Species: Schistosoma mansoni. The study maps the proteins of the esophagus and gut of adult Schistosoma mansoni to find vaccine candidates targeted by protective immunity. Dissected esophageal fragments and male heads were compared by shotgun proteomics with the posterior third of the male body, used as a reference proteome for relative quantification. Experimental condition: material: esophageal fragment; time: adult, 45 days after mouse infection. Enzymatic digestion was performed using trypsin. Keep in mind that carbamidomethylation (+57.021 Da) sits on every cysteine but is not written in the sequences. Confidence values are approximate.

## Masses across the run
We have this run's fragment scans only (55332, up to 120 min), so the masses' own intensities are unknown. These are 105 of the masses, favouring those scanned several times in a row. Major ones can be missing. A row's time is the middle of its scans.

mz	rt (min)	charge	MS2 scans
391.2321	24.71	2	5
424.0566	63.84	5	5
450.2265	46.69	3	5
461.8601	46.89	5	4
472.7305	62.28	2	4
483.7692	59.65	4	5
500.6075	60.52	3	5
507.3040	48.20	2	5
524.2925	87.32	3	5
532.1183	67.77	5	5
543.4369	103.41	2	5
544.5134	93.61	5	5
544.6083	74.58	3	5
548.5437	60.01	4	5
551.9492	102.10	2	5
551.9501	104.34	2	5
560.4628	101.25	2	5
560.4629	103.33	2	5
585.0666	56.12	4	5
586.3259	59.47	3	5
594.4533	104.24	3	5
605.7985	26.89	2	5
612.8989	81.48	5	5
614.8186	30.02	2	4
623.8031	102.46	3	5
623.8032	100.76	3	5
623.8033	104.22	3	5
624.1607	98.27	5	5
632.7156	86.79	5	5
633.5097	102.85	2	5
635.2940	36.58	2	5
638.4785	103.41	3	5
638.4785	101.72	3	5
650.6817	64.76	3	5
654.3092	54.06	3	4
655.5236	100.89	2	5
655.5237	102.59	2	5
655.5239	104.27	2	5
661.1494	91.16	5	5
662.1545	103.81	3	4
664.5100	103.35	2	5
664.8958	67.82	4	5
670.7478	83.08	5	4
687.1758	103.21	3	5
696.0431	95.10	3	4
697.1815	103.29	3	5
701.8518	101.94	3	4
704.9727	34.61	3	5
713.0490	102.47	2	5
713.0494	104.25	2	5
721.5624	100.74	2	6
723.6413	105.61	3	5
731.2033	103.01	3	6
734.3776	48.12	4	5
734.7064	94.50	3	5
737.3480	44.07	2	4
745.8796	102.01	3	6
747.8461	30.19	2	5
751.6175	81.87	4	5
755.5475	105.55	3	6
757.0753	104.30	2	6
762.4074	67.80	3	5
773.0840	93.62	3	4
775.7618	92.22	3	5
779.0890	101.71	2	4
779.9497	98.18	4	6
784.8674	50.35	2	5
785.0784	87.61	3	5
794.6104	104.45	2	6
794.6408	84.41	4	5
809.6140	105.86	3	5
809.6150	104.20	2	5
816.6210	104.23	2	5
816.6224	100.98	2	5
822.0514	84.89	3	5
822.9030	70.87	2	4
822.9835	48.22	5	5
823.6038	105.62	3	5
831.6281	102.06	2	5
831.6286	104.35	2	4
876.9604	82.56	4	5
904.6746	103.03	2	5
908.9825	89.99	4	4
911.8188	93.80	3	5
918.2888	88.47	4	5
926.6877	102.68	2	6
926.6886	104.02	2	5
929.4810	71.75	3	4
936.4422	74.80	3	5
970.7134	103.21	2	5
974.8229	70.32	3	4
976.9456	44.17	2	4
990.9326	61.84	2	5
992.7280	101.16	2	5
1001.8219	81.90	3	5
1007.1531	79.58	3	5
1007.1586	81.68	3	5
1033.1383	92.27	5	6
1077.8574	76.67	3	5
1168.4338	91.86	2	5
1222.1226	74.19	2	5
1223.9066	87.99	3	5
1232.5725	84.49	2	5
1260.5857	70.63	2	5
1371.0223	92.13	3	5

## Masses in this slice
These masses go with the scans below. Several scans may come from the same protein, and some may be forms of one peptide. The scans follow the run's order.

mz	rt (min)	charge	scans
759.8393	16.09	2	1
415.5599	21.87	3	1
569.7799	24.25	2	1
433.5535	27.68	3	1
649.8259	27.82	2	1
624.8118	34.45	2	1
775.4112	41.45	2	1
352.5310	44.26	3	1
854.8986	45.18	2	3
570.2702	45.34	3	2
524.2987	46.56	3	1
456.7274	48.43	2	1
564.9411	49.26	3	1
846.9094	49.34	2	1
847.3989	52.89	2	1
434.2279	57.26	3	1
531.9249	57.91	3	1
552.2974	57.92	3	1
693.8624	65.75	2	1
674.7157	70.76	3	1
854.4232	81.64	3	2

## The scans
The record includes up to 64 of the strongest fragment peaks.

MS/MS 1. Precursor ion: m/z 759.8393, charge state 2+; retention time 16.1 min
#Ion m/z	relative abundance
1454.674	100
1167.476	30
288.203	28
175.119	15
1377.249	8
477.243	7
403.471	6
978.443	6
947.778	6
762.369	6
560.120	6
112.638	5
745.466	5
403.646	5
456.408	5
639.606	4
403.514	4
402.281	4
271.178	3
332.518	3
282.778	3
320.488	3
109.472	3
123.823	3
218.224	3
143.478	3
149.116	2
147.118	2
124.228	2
Best hit: no reliable match

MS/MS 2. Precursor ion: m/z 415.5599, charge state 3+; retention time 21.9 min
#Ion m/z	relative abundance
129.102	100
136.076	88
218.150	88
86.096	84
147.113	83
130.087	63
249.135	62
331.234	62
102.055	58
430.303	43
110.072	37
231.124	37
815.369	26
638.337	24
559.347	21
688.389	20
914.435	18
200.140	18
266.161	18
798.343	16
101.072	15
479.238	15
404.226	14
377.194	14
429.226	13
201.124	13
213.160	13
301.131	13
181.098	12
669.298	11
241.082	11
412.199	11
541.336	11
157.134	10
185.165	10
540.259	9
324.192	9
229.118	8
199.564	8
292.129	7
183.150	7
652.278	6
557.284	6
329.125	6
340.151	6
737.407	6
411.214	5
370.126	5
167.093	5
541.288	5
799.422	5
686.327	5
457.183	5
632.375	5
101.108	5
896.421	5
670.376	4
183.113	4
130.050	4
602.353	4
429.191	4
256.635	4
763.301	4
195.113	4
Best hit: KHYQEEVLAK 99%
Assignments: 147.113 is y1, 218.150 is y2, 331.234 is y3, 430.303 is y4, 559.347 is y5, 688.389 is y6, 266.161 is b2, 429.226 is b3, 557.284 is b4, 686.327 is b5, 815.369 is b6, 914.435 is b7, 129.102 is y1-H2O, 130.087 is y1-NH3, 200.140 is y2-H2O, 201.124 is y2-NH3, 541.336 is y5-H2O, 670.376 is y6-H2O, 799.422 is y7-NH3, 249.135 is b2-NH3, 411.214 is b3-H2O, 412.199 is b3-NH3, 540.259 is b4-NH3, 669.298 is b5-NH3, 798.343 is b6-NH3, 896.421 is b7-H2O, 101.108 is a1, 185.165 is internal VL-CO, 213.160 is internal VL, 229.118 is internal EV, 292.129 is internal YQ, 301.131 is internal HY, 429.191 is internal HYQ, 86.096 is imm(L/I), 101.072 is imm(Q), 102.055 is imm(E), 110.072 is imm(H), 136.076 is imm(Y)
Apparently also in the isolation window: KGNPIVPHTAGR [z=3] - 404.226 is y4, 541.288 is y5, 638.337 is y6, 737.407 is y7

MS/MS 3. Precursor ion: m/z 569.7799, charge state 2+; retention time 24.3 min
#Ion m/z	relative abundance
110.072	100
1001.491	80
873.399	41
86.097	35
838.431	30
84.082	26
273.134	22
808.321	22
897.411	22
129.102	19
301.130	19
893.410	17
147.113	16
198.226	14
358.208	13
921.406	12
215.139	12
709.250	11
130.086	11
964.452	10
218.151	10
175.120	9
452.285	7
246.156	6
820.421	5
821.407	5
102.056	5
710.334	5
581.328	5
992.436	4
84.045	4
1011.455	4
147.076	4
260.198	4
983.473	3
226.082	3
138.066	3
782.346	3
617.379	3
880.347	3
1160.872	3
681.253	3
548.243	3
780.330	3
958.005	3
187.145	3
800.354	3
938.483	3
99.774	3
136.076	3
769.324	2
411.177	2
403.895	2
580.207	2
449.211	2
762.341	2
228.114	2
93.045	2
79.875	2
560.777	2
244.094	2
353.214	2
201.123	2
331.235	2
Relative to scan 2, the neutral mass is about 106.11 Da lighter. Shared peaks include scan 2's y1, y2 and y3. Shifted by that mass: that scan's b5 to 580.207 (b4 here), b6 to 709.250 (b5 here), b7 to 808.321 (b6 here).
Best hit: HYQEEVLAK and a sodium ion in place of a proton (+21.982 Da), position not fixed by the fragments 90%
Assignments: 147.113 is y1, 218.151 is y2, 331.235 is y3, 838.431 is y7, 1001.491 is y8, 301.130 is b2, 580.207 is b4, 709.250 is b5, 808.321 is b6, 921.406 is b7, 992.436 is b8, 129.102 is y1-H2O, 130.086 is y1-NH3, 201.123 is y2-NH3, 820.421 is y7-H2O, 821.407 is y7-NH3, 983.473 is y8-H2O, 411.177 is b3-H2O, 273.134 is a2, 780.330 is a6, 893.410 is a7, 964.452 is a8, 560.777 is precursor-H2O^2+, 84.045 is imm(E-H2O), 84.082 is imm(K-NH3), 86.097 is imm(L/I), 102.056 is imm(E), 110.072 is imm(H), 136.076 is imm(Y)

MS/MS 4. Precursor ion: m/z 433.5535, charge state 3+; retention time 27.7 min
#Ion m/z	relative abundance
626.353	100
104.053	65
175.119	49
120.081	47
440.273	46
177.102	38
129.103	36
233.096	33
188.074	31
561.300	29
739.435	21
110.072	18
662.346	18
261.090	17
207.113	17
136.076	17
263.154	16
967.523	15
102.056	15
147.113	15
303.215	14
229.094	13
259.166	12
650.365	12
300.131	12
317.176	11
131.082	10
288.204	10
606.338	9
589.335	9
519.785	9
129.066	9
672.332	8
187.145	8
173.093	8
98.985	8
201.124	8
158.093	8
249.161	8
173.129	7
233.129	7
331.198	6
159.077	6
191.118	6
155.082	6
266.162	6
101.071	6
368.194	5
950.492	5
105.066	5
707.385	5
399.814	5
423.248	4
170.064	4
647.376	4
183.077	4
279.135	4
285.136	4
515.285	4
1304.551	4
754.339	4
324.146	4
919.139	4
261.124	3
Best hit: MEAGGNIWHKR 99%
Assignments: 175.119 is y1, 303.215 is y2, 440.273 is y3, 626.353 is y4, 739.435 is y5, 967.523 is y8, 519.785 is y9^2+, 261.090 is b2, 158.093 is y1-NH3, 423.248 is y3-NH3, 950.492 is y8-NH3, 233.096 is a2, 101.071 is internal AG-CO, 129.066 is internal AG, 229.094 is internal GGN, 266.162 is internal HK, 300.131 is internal AGGN, 324.146 is internal WH, 102.056 is imm(E), 104.053 is imm(M), 110.072 is imm(H)

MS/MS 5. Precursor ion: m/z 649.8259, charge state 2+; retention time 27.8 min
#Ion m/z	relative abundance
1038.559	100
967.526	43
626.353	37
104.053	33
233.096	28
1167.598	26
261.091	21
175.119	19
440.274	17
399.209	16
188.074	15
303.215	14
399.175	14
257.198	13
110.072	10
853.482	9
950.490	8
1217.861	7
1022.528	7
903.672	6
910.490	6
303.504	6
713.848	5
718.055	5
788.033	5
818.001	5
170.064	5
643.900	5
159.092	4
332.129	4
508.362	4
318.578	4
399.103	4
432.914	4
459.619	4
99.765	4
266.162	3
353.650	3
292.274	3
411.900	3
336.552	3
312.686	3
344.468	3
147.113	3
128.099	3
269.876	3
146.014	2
Same neutral mass as scan 4, at another charge and at about the same time. Shared peaks include that scan's b2, y1, y2, y3, y4 and y8.
Best hit: MEAGGNIWHKR 99%
Assignments: 175.119 is y1, 303.215 is y2, 440.274 is y3, 626.353 is y4, 853.482 is y6, 967.526 is y8, 1038.559 is y9, 1167.598 is y10, 261.091 is b2, 332.129 is b3, 950.490 is y8-NH3, 233.096 is a2, 266.162 is internal HK, 104.053 is imm(M), 110.072 is imm(H), 159.092 is imm(W)

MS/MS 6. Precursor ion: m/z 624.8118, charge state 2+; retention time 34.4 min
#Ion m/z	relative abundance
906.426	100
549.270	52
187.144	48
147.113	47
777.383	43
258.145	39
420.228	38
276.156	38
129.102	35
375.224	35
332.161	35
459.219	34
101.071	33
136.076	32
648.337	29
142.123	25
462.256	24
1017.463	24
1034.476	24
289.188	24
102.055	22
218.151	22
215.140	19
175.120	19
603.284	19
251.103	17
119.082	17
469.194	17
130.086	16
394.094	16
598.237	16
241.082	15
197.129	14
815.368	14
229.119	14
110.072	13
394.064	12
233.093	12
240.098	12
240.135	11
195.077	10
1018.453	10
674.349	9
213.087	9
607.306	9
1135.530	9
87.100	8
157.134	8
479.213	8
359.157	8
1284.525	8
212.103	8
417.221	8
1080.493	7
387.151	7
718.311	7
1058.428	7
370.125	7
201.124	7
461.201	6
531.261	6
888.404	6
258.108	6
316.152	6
Best hit: ITQEEVEMAAK 99%
Assignments: 147.113 is y1, 218.151 is y2, 289.188 is y3, 420.228 is y4, 549.270 is y5, 648.337 is y6, 777.383 is y7, 906.426 is y8, 1034.476 is y9, 1135.530 is y10, 215.140 is b2, 129.102 is y1-H2O, 130.086 is y1-NH3, 201.124 is y2-NH3, 531.261 is y5-H2O, 1017.463 is y9-NH3, 197.129 is b2-H2O, 187.144 is a2, 229.119 is internal EV, 240.098 is internal QE-H2O, 258.108 is internal QE, 359.157 is internal TQE, 387.151 is internal QEE, 101.071 is imm(Q), 102.055 is imm(E)

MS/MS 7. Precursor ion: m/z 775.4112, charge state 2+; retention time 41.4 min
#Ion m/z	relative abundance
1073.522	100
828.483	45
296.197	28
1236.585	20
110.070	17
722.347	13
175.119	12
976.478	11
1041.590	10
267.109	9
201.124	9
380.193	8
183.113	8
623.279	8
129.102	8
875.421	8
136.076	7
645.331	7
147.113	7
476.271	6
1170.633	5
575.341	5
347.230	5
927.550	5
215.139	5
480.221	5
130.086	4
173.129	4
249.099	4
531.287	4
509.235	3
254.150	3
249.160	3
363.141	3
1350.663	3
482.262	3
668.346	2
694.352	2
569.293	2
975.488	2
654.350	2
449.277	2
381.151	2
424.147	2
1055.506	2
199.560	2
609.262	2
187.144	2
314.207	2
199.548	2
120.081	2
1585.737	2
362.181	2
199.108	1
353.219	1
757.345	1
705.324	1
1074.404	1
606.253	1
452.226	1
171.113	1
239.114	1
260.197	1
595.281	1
Best hit: LEHENVPGVVESLK 90%
Assignments: 147.113 is y1, 260.197 is y2, 347.230 is y3, 476.271 is y4, 575.341 is y5, 828.483 is y8, 927.550 is y9, 1041.590 is y10, 1170.633 is y11, 654.350 is y12^2+, 380.193 is b3, 509.235 is b4, 623.279 is b5, 722.347 is b6, 975.488 is b9, 129.102 is y1-H2O, 130.086 is y1-NH3, 362.181 is b3-H2O, 606.253 is b5-NH3, 705.324 is b6-NH3, 215.139 is a2, 595.281 is a5, 694.352 is a6, 254.150 is internal VPG, 353.219 is internal VPGV, 363.141 is internal HEN-H2O, 381.151 is internal HEN, 480.221 is internal HENV, 482.262 is internal PGVVE, 569.293 is internal PGVVES, 110.070 is imm(H)

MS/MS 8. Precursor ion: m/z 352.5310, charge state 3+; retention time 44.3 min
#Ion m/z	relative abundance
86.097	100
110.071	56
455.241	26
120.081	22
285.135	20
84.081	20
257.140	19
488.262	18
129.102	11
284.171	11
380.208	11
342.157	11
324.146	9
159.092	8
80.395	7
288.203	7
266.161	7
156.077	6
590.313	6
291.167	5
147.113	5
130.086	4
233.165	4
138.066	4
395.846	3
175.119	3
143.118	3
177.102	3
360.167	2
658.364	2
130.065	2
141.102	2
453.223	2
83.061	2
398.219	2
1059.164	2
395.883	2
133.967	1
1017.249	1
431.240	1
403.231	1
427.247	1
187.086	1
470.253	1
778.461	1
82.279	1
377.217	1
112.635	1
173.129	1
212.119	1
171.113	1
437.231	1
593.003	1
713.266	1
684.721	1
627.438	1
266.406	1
Best hit: HFLGLGFHK 99%
Assignments: 147.113 is y1, 284.171 is y2, 431.240 is y3, 488.262 is y4, 658.364 is y6, 285.135 is b2, 398.219 is b3, 455.241 is b4, 129.102 is y1-H2O, 130.086 is y1-NH3, 266.161 is y2-H2O, 470.253 is y4-H2O, 380.208 is b3-H2O, 437.231 is b4-H2O, 257.140 is a2, 427.247 is a4, 143.118 is internal LG-CO, 171.113 is internal LG, 342.157 is internal GFH, 84.081 is imm(K-NH3), 86.097 is imm(L/I), 110.071 is imm(H), 120.081 is imm(F)

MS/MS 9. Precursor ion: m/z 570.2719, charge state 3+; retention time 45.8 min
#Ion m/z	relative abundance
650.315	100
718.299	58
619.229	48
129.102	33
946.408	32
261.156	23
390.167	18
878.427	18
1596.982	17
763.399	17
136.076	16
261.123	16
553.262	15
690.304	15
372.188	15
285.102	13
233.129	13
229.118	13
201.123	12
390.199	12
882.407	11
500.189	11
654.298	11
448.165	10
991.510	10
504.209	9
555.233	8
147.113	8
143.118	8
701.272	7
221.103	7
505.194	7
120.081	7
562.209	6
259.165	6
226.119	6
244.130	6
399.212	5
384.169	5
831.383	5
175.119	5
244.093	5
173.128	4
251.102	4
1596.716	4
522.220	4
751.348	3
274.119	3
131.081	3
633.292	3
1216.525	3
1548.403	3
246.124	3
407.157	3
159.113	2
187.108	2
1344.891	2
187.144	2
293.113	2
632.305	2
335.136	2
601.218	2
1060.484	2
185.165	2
Best hit: M(+15.99)HYNGVLDLPYENK 99%
Assignments: 147.113 is y1, 261.156 is y2, 131.081 is y2^2+, 390.199 is y3, 553.262 is y4, 650.315 is y5, 763.399 is y6, 878.427 is y7, 991.510 is y8, 285.102 is b2, 448.165 is b3, 562.209 is b4, 619.229 is b5, 718.299 is b6, 831.383 is b7, 946.408 is b8, 129.102 is y1-H2O, 244.130 is y2-NH3, 372.188 is y3-H2O, 632.305 is y5-H2O, 633.292 is y5-NH3, 221.103 is b2-CH4SO, 384.169 is b3-CH4SO, 555.233 is b5-CH4SO, 601.218 is b5-H2O, 654.298 is b6-CH4SO, 701.272 is b6-NH3, 882.407 is b8-CH4SO, 690.304 is a6, 201.123 is internal LD-CO, 229.118 is internal LD, 233.129 is internal PY-CO, 244.093 is internal EN, 261.123 is internal PY, 293.113 is internal YE, 335.136 is internal YNG, 390.167 is internal PYE, 407.157 is internal YEN, 504.209 is internal PYEN, 136.076 is imm(Y)

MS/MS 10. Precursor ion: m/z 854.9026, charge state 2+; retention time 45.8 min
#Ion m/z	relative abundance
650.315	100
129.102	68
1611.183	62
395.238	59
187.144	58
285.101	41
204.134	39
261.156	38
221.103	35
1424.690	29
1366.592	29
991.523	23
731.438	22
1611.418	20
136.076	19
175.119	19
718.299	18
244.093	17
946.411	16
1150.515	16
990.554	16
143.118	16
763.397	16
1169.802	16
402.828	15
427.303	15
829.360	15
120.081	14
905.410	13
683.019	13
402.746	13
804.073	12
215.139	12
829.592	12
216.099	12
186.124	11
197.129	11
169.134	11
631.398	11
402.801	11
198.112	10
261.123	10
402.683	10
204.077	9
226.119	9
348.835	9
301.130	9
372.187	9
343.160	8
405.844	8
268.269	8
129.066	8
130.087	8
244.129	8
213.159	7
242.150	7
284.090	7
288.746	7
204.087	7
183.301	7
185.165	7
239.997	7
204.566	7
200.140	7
The same neutral mass as scan 9, in a different charge state and at about the same time. Shared peaks include that scan's b2, b6, b8, y2, y5 and y6.
Best hit: M(+15.99)HYNGVLDLPYENK 90%
Assignments: 261.156 is y2, 650.315 is y5, 763.397 is y6, 285.101 is b2, 718.299 is b6, 946.411 is b8, 129.102 is y1-H2O, 130.087 is y1-NH3, 244.129 is y2-NH3, 372.187 is y3-H2O, 221.103 is b2-CH4SO, 136.076 is imm(Y)

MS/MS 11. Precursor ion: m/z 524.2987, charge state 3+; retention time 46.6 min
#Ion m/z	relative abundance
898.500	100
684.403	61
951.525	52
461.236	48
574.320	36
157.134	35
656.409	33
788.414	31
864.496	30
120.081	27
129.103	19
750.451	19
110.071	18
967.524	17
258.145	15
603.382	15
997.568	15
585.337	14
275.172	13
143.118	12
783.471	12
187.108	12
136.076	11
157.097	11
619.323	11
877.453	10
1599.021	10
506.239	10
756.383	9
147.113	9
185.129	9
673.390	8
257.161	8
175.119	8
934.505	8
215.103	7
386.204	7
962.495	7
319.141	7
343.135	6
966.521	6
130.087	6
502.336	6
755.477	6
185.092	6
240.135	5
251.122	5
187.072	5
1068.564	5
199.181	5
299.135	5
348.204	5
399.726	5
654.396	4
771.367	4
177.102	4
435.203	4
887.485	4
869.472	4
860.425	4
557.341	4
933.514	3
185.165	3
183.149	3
Best hit: LIRDSVVDVIGEQK 99%
Assignments: 147.113 is y1, 275.172 is y2, 461.236 is y4, 574.320 is y5, 673.390 is y6, 788.414 is y7, 887.485 is y8, 585.337 is b5, 684.403 is b6, 783.471 is b7, 898.500 is b8, 997.568 is b9, 129.103 is y1-H2O, 130.087 is y1-NH3, 257.161 is y2-H2O, 258.145 is y2-NH3, 386.204 is y3-H2O, 869.472 is y8-H2O, 199.181 is a2, 557.341 is a5, 656.409 is a6, 755.477 is a7, 187.072 is internal GE, 187.108 is internal SV, 215.103 is internal VD

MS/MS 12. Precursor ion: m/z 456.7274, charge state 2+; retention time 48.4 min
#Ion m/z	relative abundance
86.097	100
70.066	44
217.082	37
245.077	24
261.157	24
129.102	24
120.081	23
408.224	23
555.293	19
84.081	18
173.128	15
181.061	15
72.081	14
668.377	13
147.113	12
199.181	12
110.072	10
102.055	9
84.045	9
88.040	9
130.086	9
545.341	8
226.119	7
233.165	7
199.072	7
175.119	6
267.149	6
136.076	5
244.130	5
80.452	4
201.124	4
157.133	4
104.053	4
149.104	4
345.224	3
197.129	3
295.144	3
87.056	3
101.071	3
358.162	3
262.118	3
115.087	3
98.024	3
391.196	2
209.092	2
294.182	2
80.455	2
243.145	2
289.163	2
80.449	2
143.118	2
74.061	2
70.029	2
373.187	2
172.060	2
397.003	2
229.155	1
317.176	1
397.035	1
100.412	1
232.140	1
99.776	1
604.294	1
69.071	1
Best hit: DELFFNK 99%
Assignments: 147.113 is y1, 261.157 is y2, 408.224 is y3, 555.293 is y4, 668.377 is y5, 245.077 is b2, 358.162 is b3, 129.102 is y1-H2O, 130.086 is y1-NH3, 243.145 is y2-H2O, 244.130 is y2-NH3, 391.196 is y3-NH3, 88.040 is a1, 217.082 is a2, 262.118 is internal FN, 267.149 is internal FF-CO, 295.144 is internal FF, 84.045 is imm(E-H2O), 84.081 is imm(K-NH3), 86.097 is imm(L/I), 87.056 is imm(N), 102.055 is imm(E), 120.081 is imm(F)

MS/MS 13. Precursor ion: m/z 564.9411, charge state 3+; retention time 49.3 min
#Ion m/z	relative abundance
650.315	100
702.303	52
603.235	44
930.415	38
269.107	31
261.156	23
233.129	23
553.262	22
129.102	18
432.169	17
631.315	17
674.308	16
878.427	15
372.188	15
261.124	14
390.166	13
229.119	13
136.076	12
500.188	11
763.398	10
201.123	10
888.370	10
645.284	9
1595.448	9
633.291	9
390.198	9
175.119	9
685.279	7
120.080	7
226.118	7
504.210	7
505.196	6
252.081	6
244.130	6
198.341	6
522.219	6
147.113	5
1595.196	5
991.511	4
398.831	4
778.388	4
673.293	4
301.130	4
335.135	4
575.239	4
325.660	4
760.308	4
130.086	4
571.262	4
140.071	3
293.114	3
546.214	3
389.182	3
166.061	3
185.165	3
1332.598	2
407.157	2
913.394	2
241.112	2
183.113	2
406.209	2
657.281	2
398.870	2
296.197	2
Against scan 10, this peptide measures about 15.99 Da lighter. Shared peaks include scan 10's y2, y5 and y6. Shifted by that mass: scan 10's b2 to 269.107, b6 to 702.303, b8 to 930.415.
Best hit: MHYNGVLDLPYENK 99%
Assignments: 147.113 is y1, 261.156 is y2, 390.198 is y3, 553.262 is y4, 650.315 is y5, 325.660 is y5^2+, 763.398 is y6, 878.427 is y7, 991.511 is y8, 269.107 is b2, 432.169 is b3, 546.214 is b4, 603.235 is b5, 702.303 is b6, 930.415 is b8, 129.102 is y1-H2O, 130.086 is y1-NH3, 244.130 is y2-NH3, 372.188 is y3-H2O, 633.291 is y5-NH3, 293.114 is b5-H2O^2+, 685.279 is b6-NH3, 913.394 is b8-NH3, 241.112 is a2, 575.239 is a5, 674.308 is a6, 201.123 is internal LD-CO, 229.119 is internal LD, 233.129 is internal PY-CO, 261.124 is internal PY, 301.130 is internal HY, 335.135 is internal YNG, 390.166 is internal PYE, 407.157 is internal YEN, 504.210 is internal PYEN, 136.076 is imm(Y)

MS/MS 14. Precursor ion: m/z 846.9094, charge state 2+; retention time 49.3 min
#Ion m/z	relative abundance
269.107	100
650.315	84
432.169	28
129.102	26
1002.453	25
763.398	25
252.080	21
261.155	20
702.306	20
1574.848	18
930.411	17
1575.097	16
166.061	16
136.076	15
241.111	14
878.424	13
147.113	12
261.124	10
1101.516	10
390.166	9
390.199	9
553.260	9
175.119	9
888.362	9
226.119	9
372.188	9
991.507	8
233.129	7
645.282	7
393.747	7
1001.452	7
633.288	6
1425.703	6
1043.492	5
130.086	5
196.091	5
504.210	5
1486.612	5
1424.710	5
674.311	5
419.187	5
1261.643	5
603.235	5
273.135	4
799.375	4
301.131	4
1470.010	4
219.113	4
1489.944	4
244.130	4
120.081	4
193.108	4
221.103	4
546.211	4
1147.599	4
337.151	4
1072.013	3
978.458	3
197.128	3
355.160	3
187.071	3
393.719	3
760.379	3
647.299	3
The same neutral mass as scan 13, at another charge and at about the same time. Shared peaks include that scan's y1, y2, y3, y4, y5, y6, y7 and y8.
Best hit: MHYNGVLDLPYENK 99%
Assignments: 147.113 is y1, 261.155 is y2, 390.199 is y3, 553.260 is y4, 650.315 is y5, 763.398 is y6, 878.424 is y7, 991.507 is y8, 1147.599 is y10, 1261.643 is y11, 1424.710 is y12, 269.107 is b2, 432.169 is b3, 546.211 is b4, 603.235 is b5, 702.306 is b6, 930.411 is b8, 1043.492 is b9, 129.102 is y1-H2O, 130.086 is y1-NH3, 244.130 is y2-NH3, 372.188 is y3-H2O, 633.288 is y5-NH3, 241.111 is a2, 674.311 is a6, 233.129 is internal PY-CO, 261.124 is internal PY, 273.135 is internal HY-CO, 301.131 is internal HY, 390.166 is internal PYE, 504.210 is internal PYEN, 136.076 is imm(Y), 1425.703 is y12 iso1

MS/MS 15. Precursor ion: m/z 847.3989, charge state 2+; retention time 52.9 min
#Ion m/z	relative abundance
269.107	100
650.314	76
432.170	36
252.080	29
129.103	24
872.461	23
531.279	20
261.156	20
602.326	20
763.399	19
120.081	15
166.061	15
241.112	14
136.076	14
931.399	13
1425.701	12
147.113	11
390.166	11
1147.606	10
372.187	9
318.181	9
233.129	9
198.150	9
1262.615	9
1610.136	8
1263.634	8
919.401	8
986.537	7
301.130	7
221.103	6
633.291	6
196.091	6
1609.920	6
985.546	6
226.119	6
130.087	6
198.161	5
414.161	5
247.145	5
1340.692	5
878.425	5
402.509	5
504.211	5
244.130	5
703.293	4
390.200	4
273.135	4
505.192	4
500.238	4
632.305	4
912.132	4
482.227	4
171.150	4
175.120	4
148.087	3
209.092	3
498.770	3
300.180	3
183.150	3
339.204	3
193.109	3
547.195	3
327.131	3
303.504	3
Against scan 14, the neutral mass is about 0.98 Da heavier. Shared peaks include scan 14's b3, y1, y2, y3, y5, y6, y7 and y10. Moved by the same mass: that scan's b4 to 547.195, b6 to 703.293, b8 to 931.399, y11 to 1262.615, y12 to 1425.701.
Best hit: MHYN(+0.98)GVLDLPYENK 99%
Assignments: 147.113 is y1, 261.156 is y2, 390.200 is y3, 650.314 is y5, 763.399 is y6, 878.425 is y7, 1147.606 is y10, 1262.615 is y11, 1425.701 is y12, 269.107 is b2, 432.170 is b3, 547.195 is b4, 703.293 is b6, 931.399 is b8, 129.103 is y1-H2O, 130.087 is y1-NH3, 244.130 is y2-NH3, 372.187 is y3-H2O, 632.305 is y5-H2O, 633.291 is y5-NH3, 414.161 is b3-H2O, 241.112 is a2, 273.135 is internal HY-CO, 301.130 is internal HY, 390.166 is internal PYE, 504.211 is internal PYEN, 136.076 is imm(Y)

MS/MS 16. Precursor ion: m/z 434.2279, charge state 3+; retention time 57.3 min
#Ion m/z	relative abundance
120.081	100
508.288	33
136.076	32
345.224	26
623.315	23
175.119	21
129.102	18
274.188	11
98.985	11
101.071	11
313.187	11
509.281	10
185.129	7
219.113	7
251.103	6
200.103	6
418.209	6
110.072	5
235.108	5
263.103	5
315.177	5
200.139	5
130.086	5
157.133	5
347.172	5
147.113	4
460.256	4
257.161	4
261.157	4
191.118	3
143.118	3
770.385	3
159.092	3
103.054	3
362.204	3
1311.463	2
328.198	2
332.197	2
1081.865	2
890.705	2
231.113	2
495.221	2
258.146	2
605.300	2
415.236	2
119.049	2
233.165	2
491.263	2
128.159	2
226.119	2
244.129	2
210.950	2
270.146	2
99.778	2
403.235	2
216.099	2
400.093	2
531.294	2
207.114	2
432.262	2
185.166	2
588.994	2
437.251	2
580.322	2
Best hit: IAQFAFDYAVR 99%
Assignments: 175.119 is y1, 274.188 is y2, 345.224 is y3, 508.288 is y4, 623.315 is y5, 770.385 is y6, 185.129 is b2, 313.187 is b3, 460.256 is b4, 531.294 is b5, 257.161 is y2-NH3, 328.198 is y3-NH3, 491.263 is y4-NH3, 605.300 is y5-H2O, 157.133 is a2, 432.262 is a4, 191.118 is internal FA-CO, 200.103 is internal AQ, 207.114 is internal YA-CO, 219.113 is internal FA, 235.108 is internal YA, 263.103 is internal FD, 347.172 is internal AQF, 418.209 is internal AQFA, 101.071 is imm(Q), 120.081 is imm(F), 136.076 is imm(Y)

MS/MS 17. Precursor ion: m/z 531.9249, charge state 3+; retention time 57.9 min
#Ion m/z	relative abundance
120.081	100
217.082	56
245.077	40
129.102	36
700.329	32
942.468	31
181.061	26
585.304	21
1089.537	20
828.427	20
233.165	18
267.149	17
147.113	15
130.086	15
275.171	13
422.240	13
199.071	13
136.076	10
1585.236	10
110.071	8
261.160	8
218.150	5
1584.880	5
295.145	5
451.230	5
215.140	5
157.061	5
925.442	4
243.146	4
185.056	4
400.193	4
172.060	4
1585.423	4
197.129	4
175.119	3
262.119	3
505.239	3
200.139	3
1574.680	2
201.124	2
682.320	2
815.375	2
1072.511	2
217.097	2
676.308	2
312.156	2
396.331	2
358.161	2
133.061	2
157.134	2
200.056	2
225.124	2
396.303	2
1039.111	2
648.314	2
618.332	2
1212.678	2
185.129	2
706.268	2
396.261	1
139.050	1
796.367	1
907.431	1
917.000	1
Relative to scan 12, the neutral mass is about 681.31 Da heavier. The peaks in common include scan 12's b2, b3 and y1. Moved by the same mass: that scan's y2 to 942.468 (y8 here), y3 to 1089.537 (y9 here).
Best hit: DELFFNKDYFGAK 99%
Assignments: 147.113 is y1, 218.150 is y2, 275.171 is y3, 422.240 is y4, 585.304 is y5, 700.329 is y6, 828.427 is y7, 942.468 is y8, 1089.537 is y9, 245.077 is b2, 358.161 is b3, 129.102 is y1-H2O, 130.086 is y1-NH3, 200.139 is y2-H2O, 201.124 is y2-NH3, 682.320 is y6-H2O, 925.442 is y8-NH3, 1072.511 is y9-NH3, 217.082 is a2, 233.165 is internal LF-CO, 243.146 is internal NK, 261.160 is internal LF, 262.119 is internal FN, 267.149 is internal FF-CO, 295.145 is internal FF, 505.239 is internal FNKD, 120.081 is imm(F), 136.076 is imm(Y)

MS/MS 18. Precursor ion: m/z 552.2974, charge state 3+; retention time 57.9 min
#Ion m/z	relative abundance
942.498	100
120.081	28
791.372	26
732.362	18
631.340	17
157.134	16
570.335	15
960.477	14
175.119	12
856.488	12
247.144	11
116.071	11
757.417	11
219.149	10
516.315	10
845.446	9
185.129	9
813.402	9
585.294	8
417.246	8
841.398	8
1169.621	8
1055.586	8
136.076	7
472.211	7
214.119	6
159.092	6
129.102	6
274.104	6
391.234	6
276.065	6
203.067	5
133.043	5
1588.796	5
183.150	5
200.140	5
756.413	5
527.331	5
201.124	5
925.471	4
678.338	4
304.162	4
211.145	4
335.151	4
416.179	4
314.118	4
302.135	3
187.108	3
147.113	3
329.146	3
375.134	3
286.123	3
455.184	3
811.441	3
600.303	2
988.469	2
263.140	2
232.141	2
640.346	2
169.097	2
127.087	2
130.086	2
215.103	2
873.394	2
Best hit: LASDVNLPLFLHCR 99%
Assignments: 175.119 is y1, 335.151 is y2, 472.211 is y3, 585.294 is y4, 732.362 is y5, 845.446 is y6, 942.498 is y7, 1055.586 is y8, 1169.621 is y9, 185.129 is b2, 600.303 is b6, 455.184 is y3-NH3, 925.471 is y7-NH3, 157.134 is a2, 183.150 is internal LP-CO, 187.108 is internal DV-CO, 203.067 is internal SD, 211.145 is internal LP, 214.119 is internal VN, 215.103 is internal DV, 274.104 is internal ASD, 302.135 is internal SDV, 329.146 is internal DVN, 416.179 is internal SDVN, 120.081 is imm(F), 133.043 is imm(C(cam))

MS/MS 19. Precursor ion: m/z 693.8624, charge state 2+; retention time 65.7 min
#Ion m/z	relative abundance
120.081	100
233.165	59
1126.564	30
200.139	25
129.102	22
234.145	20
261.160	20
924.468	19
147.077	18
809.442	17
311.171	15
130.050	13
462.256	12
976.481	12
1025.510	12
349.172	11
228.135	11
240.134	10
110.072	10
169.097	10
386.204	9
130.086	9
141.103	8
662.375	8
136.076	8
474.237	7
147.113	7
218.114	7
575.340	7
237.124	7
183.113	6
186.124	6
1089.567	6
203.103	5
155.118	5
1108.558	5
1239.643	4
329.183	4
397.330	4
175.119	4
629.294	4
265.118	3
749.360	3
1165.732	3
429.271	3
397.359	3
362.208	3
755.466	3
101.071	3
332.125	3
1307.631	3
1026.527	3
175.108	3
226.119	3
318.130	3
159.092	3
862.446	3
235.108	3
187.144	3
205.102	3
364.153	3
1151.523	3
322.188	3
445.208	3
Best hit: FLTTDFSLLDSK 99%
Assignments: 147.113 is y1, 234.145 is y2, 349.172 is y3, 462.256 is y4, 575.340 is y5, 662.375 is y6, 809.442 is y7, 924.468 is y8, 1025.510 is y9, 1126.564 is y10, 1239.643 is y11, 261.160 is b2, 362.208 is b3, 129.102 is y1-H2O, 130.086 is y1-NH3, 1108.558 is y10-H2O, 233.165 is a2, 175.108 is internal TT-CO, 203.103 is internal TT, 235.108 is internal FS, 318.130 is internal TTD, 364.153 is internal TDF, 120.081 is imm(F)

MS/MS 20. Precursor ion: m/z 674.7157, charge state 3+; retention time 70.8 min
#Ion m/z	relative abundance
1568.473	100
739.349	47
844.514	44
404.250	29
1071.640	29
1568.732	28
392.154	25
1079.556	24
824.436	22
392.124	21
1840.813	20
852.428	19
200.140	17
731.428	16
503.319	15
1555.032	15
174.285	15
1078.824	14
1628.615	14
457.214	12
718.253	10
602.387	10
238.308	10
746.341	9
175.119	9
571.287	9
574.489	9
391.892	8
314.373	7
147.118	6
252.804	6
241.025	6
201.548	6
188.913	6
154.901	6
Best hit: GRNEPANLVQVLEVVSAVK 99%
Assignments: 404.250 is y4, 503.319 is y5, 602.387 is y6, 731.428 is y7, 844.514 is y8, 1071.640 is y10, 457.214 is b4, 739.349 is b7, 852.428 is b8, 1079.556 is b10, 824.436 is a8

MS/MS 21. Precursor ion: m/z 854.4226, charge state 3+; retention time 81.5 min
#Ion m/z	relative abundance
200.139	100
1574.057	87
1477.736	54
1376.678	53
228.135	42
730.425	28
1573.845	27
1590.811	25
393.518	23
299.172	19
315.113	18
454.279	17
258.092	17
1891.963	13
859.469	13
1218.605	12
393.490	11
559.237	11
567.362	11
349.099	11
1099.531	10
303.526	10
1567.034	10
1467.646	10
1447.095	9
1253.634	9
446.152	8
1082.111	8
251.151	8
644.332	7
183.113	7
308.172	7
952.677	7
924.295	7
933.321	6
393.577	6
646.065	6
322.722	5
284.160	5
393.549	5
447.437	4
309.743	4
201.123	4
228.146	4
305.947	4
Best hit: NIANPCGMLLTSADMLEYLGHIK 99%
Assignments: 454.279 is y4, 567.362 is y5, 730.425 is y6, 859.469 is y7, 1218.605 is y10, 1376.678 is y12, 1477.736 is y13, 1590.811 is y14, 1891.963 is y17, 228.135 is b2, 299.172 is b3, 200.139 is a2, 251.151 is internal HI, 258.092 is internal PC, 308.172 is internal LGH, 315.113 is internal PCG, 349.099 is internal CGM, 446.152 is internal PCGM, 559.237 is internal PCGML

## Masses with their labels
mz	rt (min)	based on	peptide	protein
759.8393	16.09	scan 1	unknown	-
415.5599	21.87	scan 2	KHYQEEVLAK	Crp-related (G4V7B6)
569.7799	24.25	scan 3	HYQEEVLAK with a sodium ion in place of a proton (+21.982 Da); the site is not settled	Crp-related (G4V7B6)
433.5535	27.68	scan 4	MEAGGNIWHKR	Crp-related (G4V7B6)
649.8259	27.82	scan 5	MEAGGNIWHKR	Crp-related (G4V7B6)
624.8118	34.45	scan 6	ITQEEVEMAAK	Alpha-MPP (A0A3Q0KJC3)
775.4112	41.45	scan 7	LEHENVPGVVESLK	Isocitrate dehydrogenase [NAD] subunit, mitochondrial (G4V5Y0)
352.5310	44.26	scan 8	HFLGLGFHK	Isocitrate dehydrogenase [NAD] subunit, mitochondrial (G4V5Y0)
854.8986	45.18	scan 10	M(+15.99)HYNGVLDLPYENK	Conserved plasma membrane protein (A0A5K4F9X3)
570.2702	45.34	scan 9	M(+15.99)HYNGVLDLPYENK	Conserved plasma membrane protein (A0A5K4F9X3)
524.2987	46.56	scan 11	LIRDSVVDVIGEQK	Isocitrate dehydrogenase [NAD] subunit, mitochondrial (G4V5Y0)
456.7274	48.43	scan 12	DELFFNK	Conserved plasma membrane protein (A0A5K4F9X3)
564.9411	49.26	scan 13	MHYNGVLDLPYENK	Conserved plasma membrane protein (A0A5K4F9X3)
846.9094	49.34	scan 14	MHYNGVLDLPYENK	Conserved plasma membrane protein (A0A5K4F9X3)
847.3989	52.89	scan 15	MHYN(+0.98)GVLDLPYENK	Conserved plasma membrane protein (A0A5K4F9X3)
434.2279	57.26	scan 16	IAQFAFDYAVR	Isocitrate dehydrogenase [NAD] subunit, mitochondrial (G4V5Y0)
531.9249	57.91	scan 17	DELFFNKDYFGAK	Conserved plasma membrane protein (A0A5K4F9X3)
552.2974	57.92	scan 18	LASDVNLPLFLHCR	Deoxyribonuclease TATDN1 (G4V664)
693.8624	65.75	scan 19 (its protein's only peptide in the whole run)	FLTTDFSLLDSK	Nardilysin (M16 family) (A0A3Q0KGP4) (rests on one peptide)
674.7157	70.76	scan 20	GRNEPANLVQVLEVVSAVK	Deoxyribonuclease TATDN1 (G4V664)
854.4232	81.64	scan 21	NIANPCGMLLTSADMLEYLGHIK	Isocitrate dehydrogenase [NAD] subunit, mitochondrial (G4V5Y0)

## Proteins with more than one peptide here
- Scans 2, 3, 4 and 5: 3 peptides of Crp-related (G4V7B6). These scans cover residues 24-34 and 61-70 of its 76 residues.
- Scans 7, 8, 11, 16 and 21: 5 peptides of Isocitrate dehydrogenase [NAD] subunit, mitochondrial (G4V5Y0). These scans cover residues 50-58, 187-200, 210-220, 331-353 and 357-370 of its 399 residues.
- Scans 9, 10, 12, 13, 14, 15 and 17: 3 peptides of Conserved plasma membrane protein (A0A5K4F9X3). These scans cover residues 81-93 and 106-119 of its 127 residues.
- Scans 18 and 20: 2 peptides of Deoxyribonuclease TATDN1 (G4V664). These scans cover residues 134-147 and 259-277 of its 300 residues.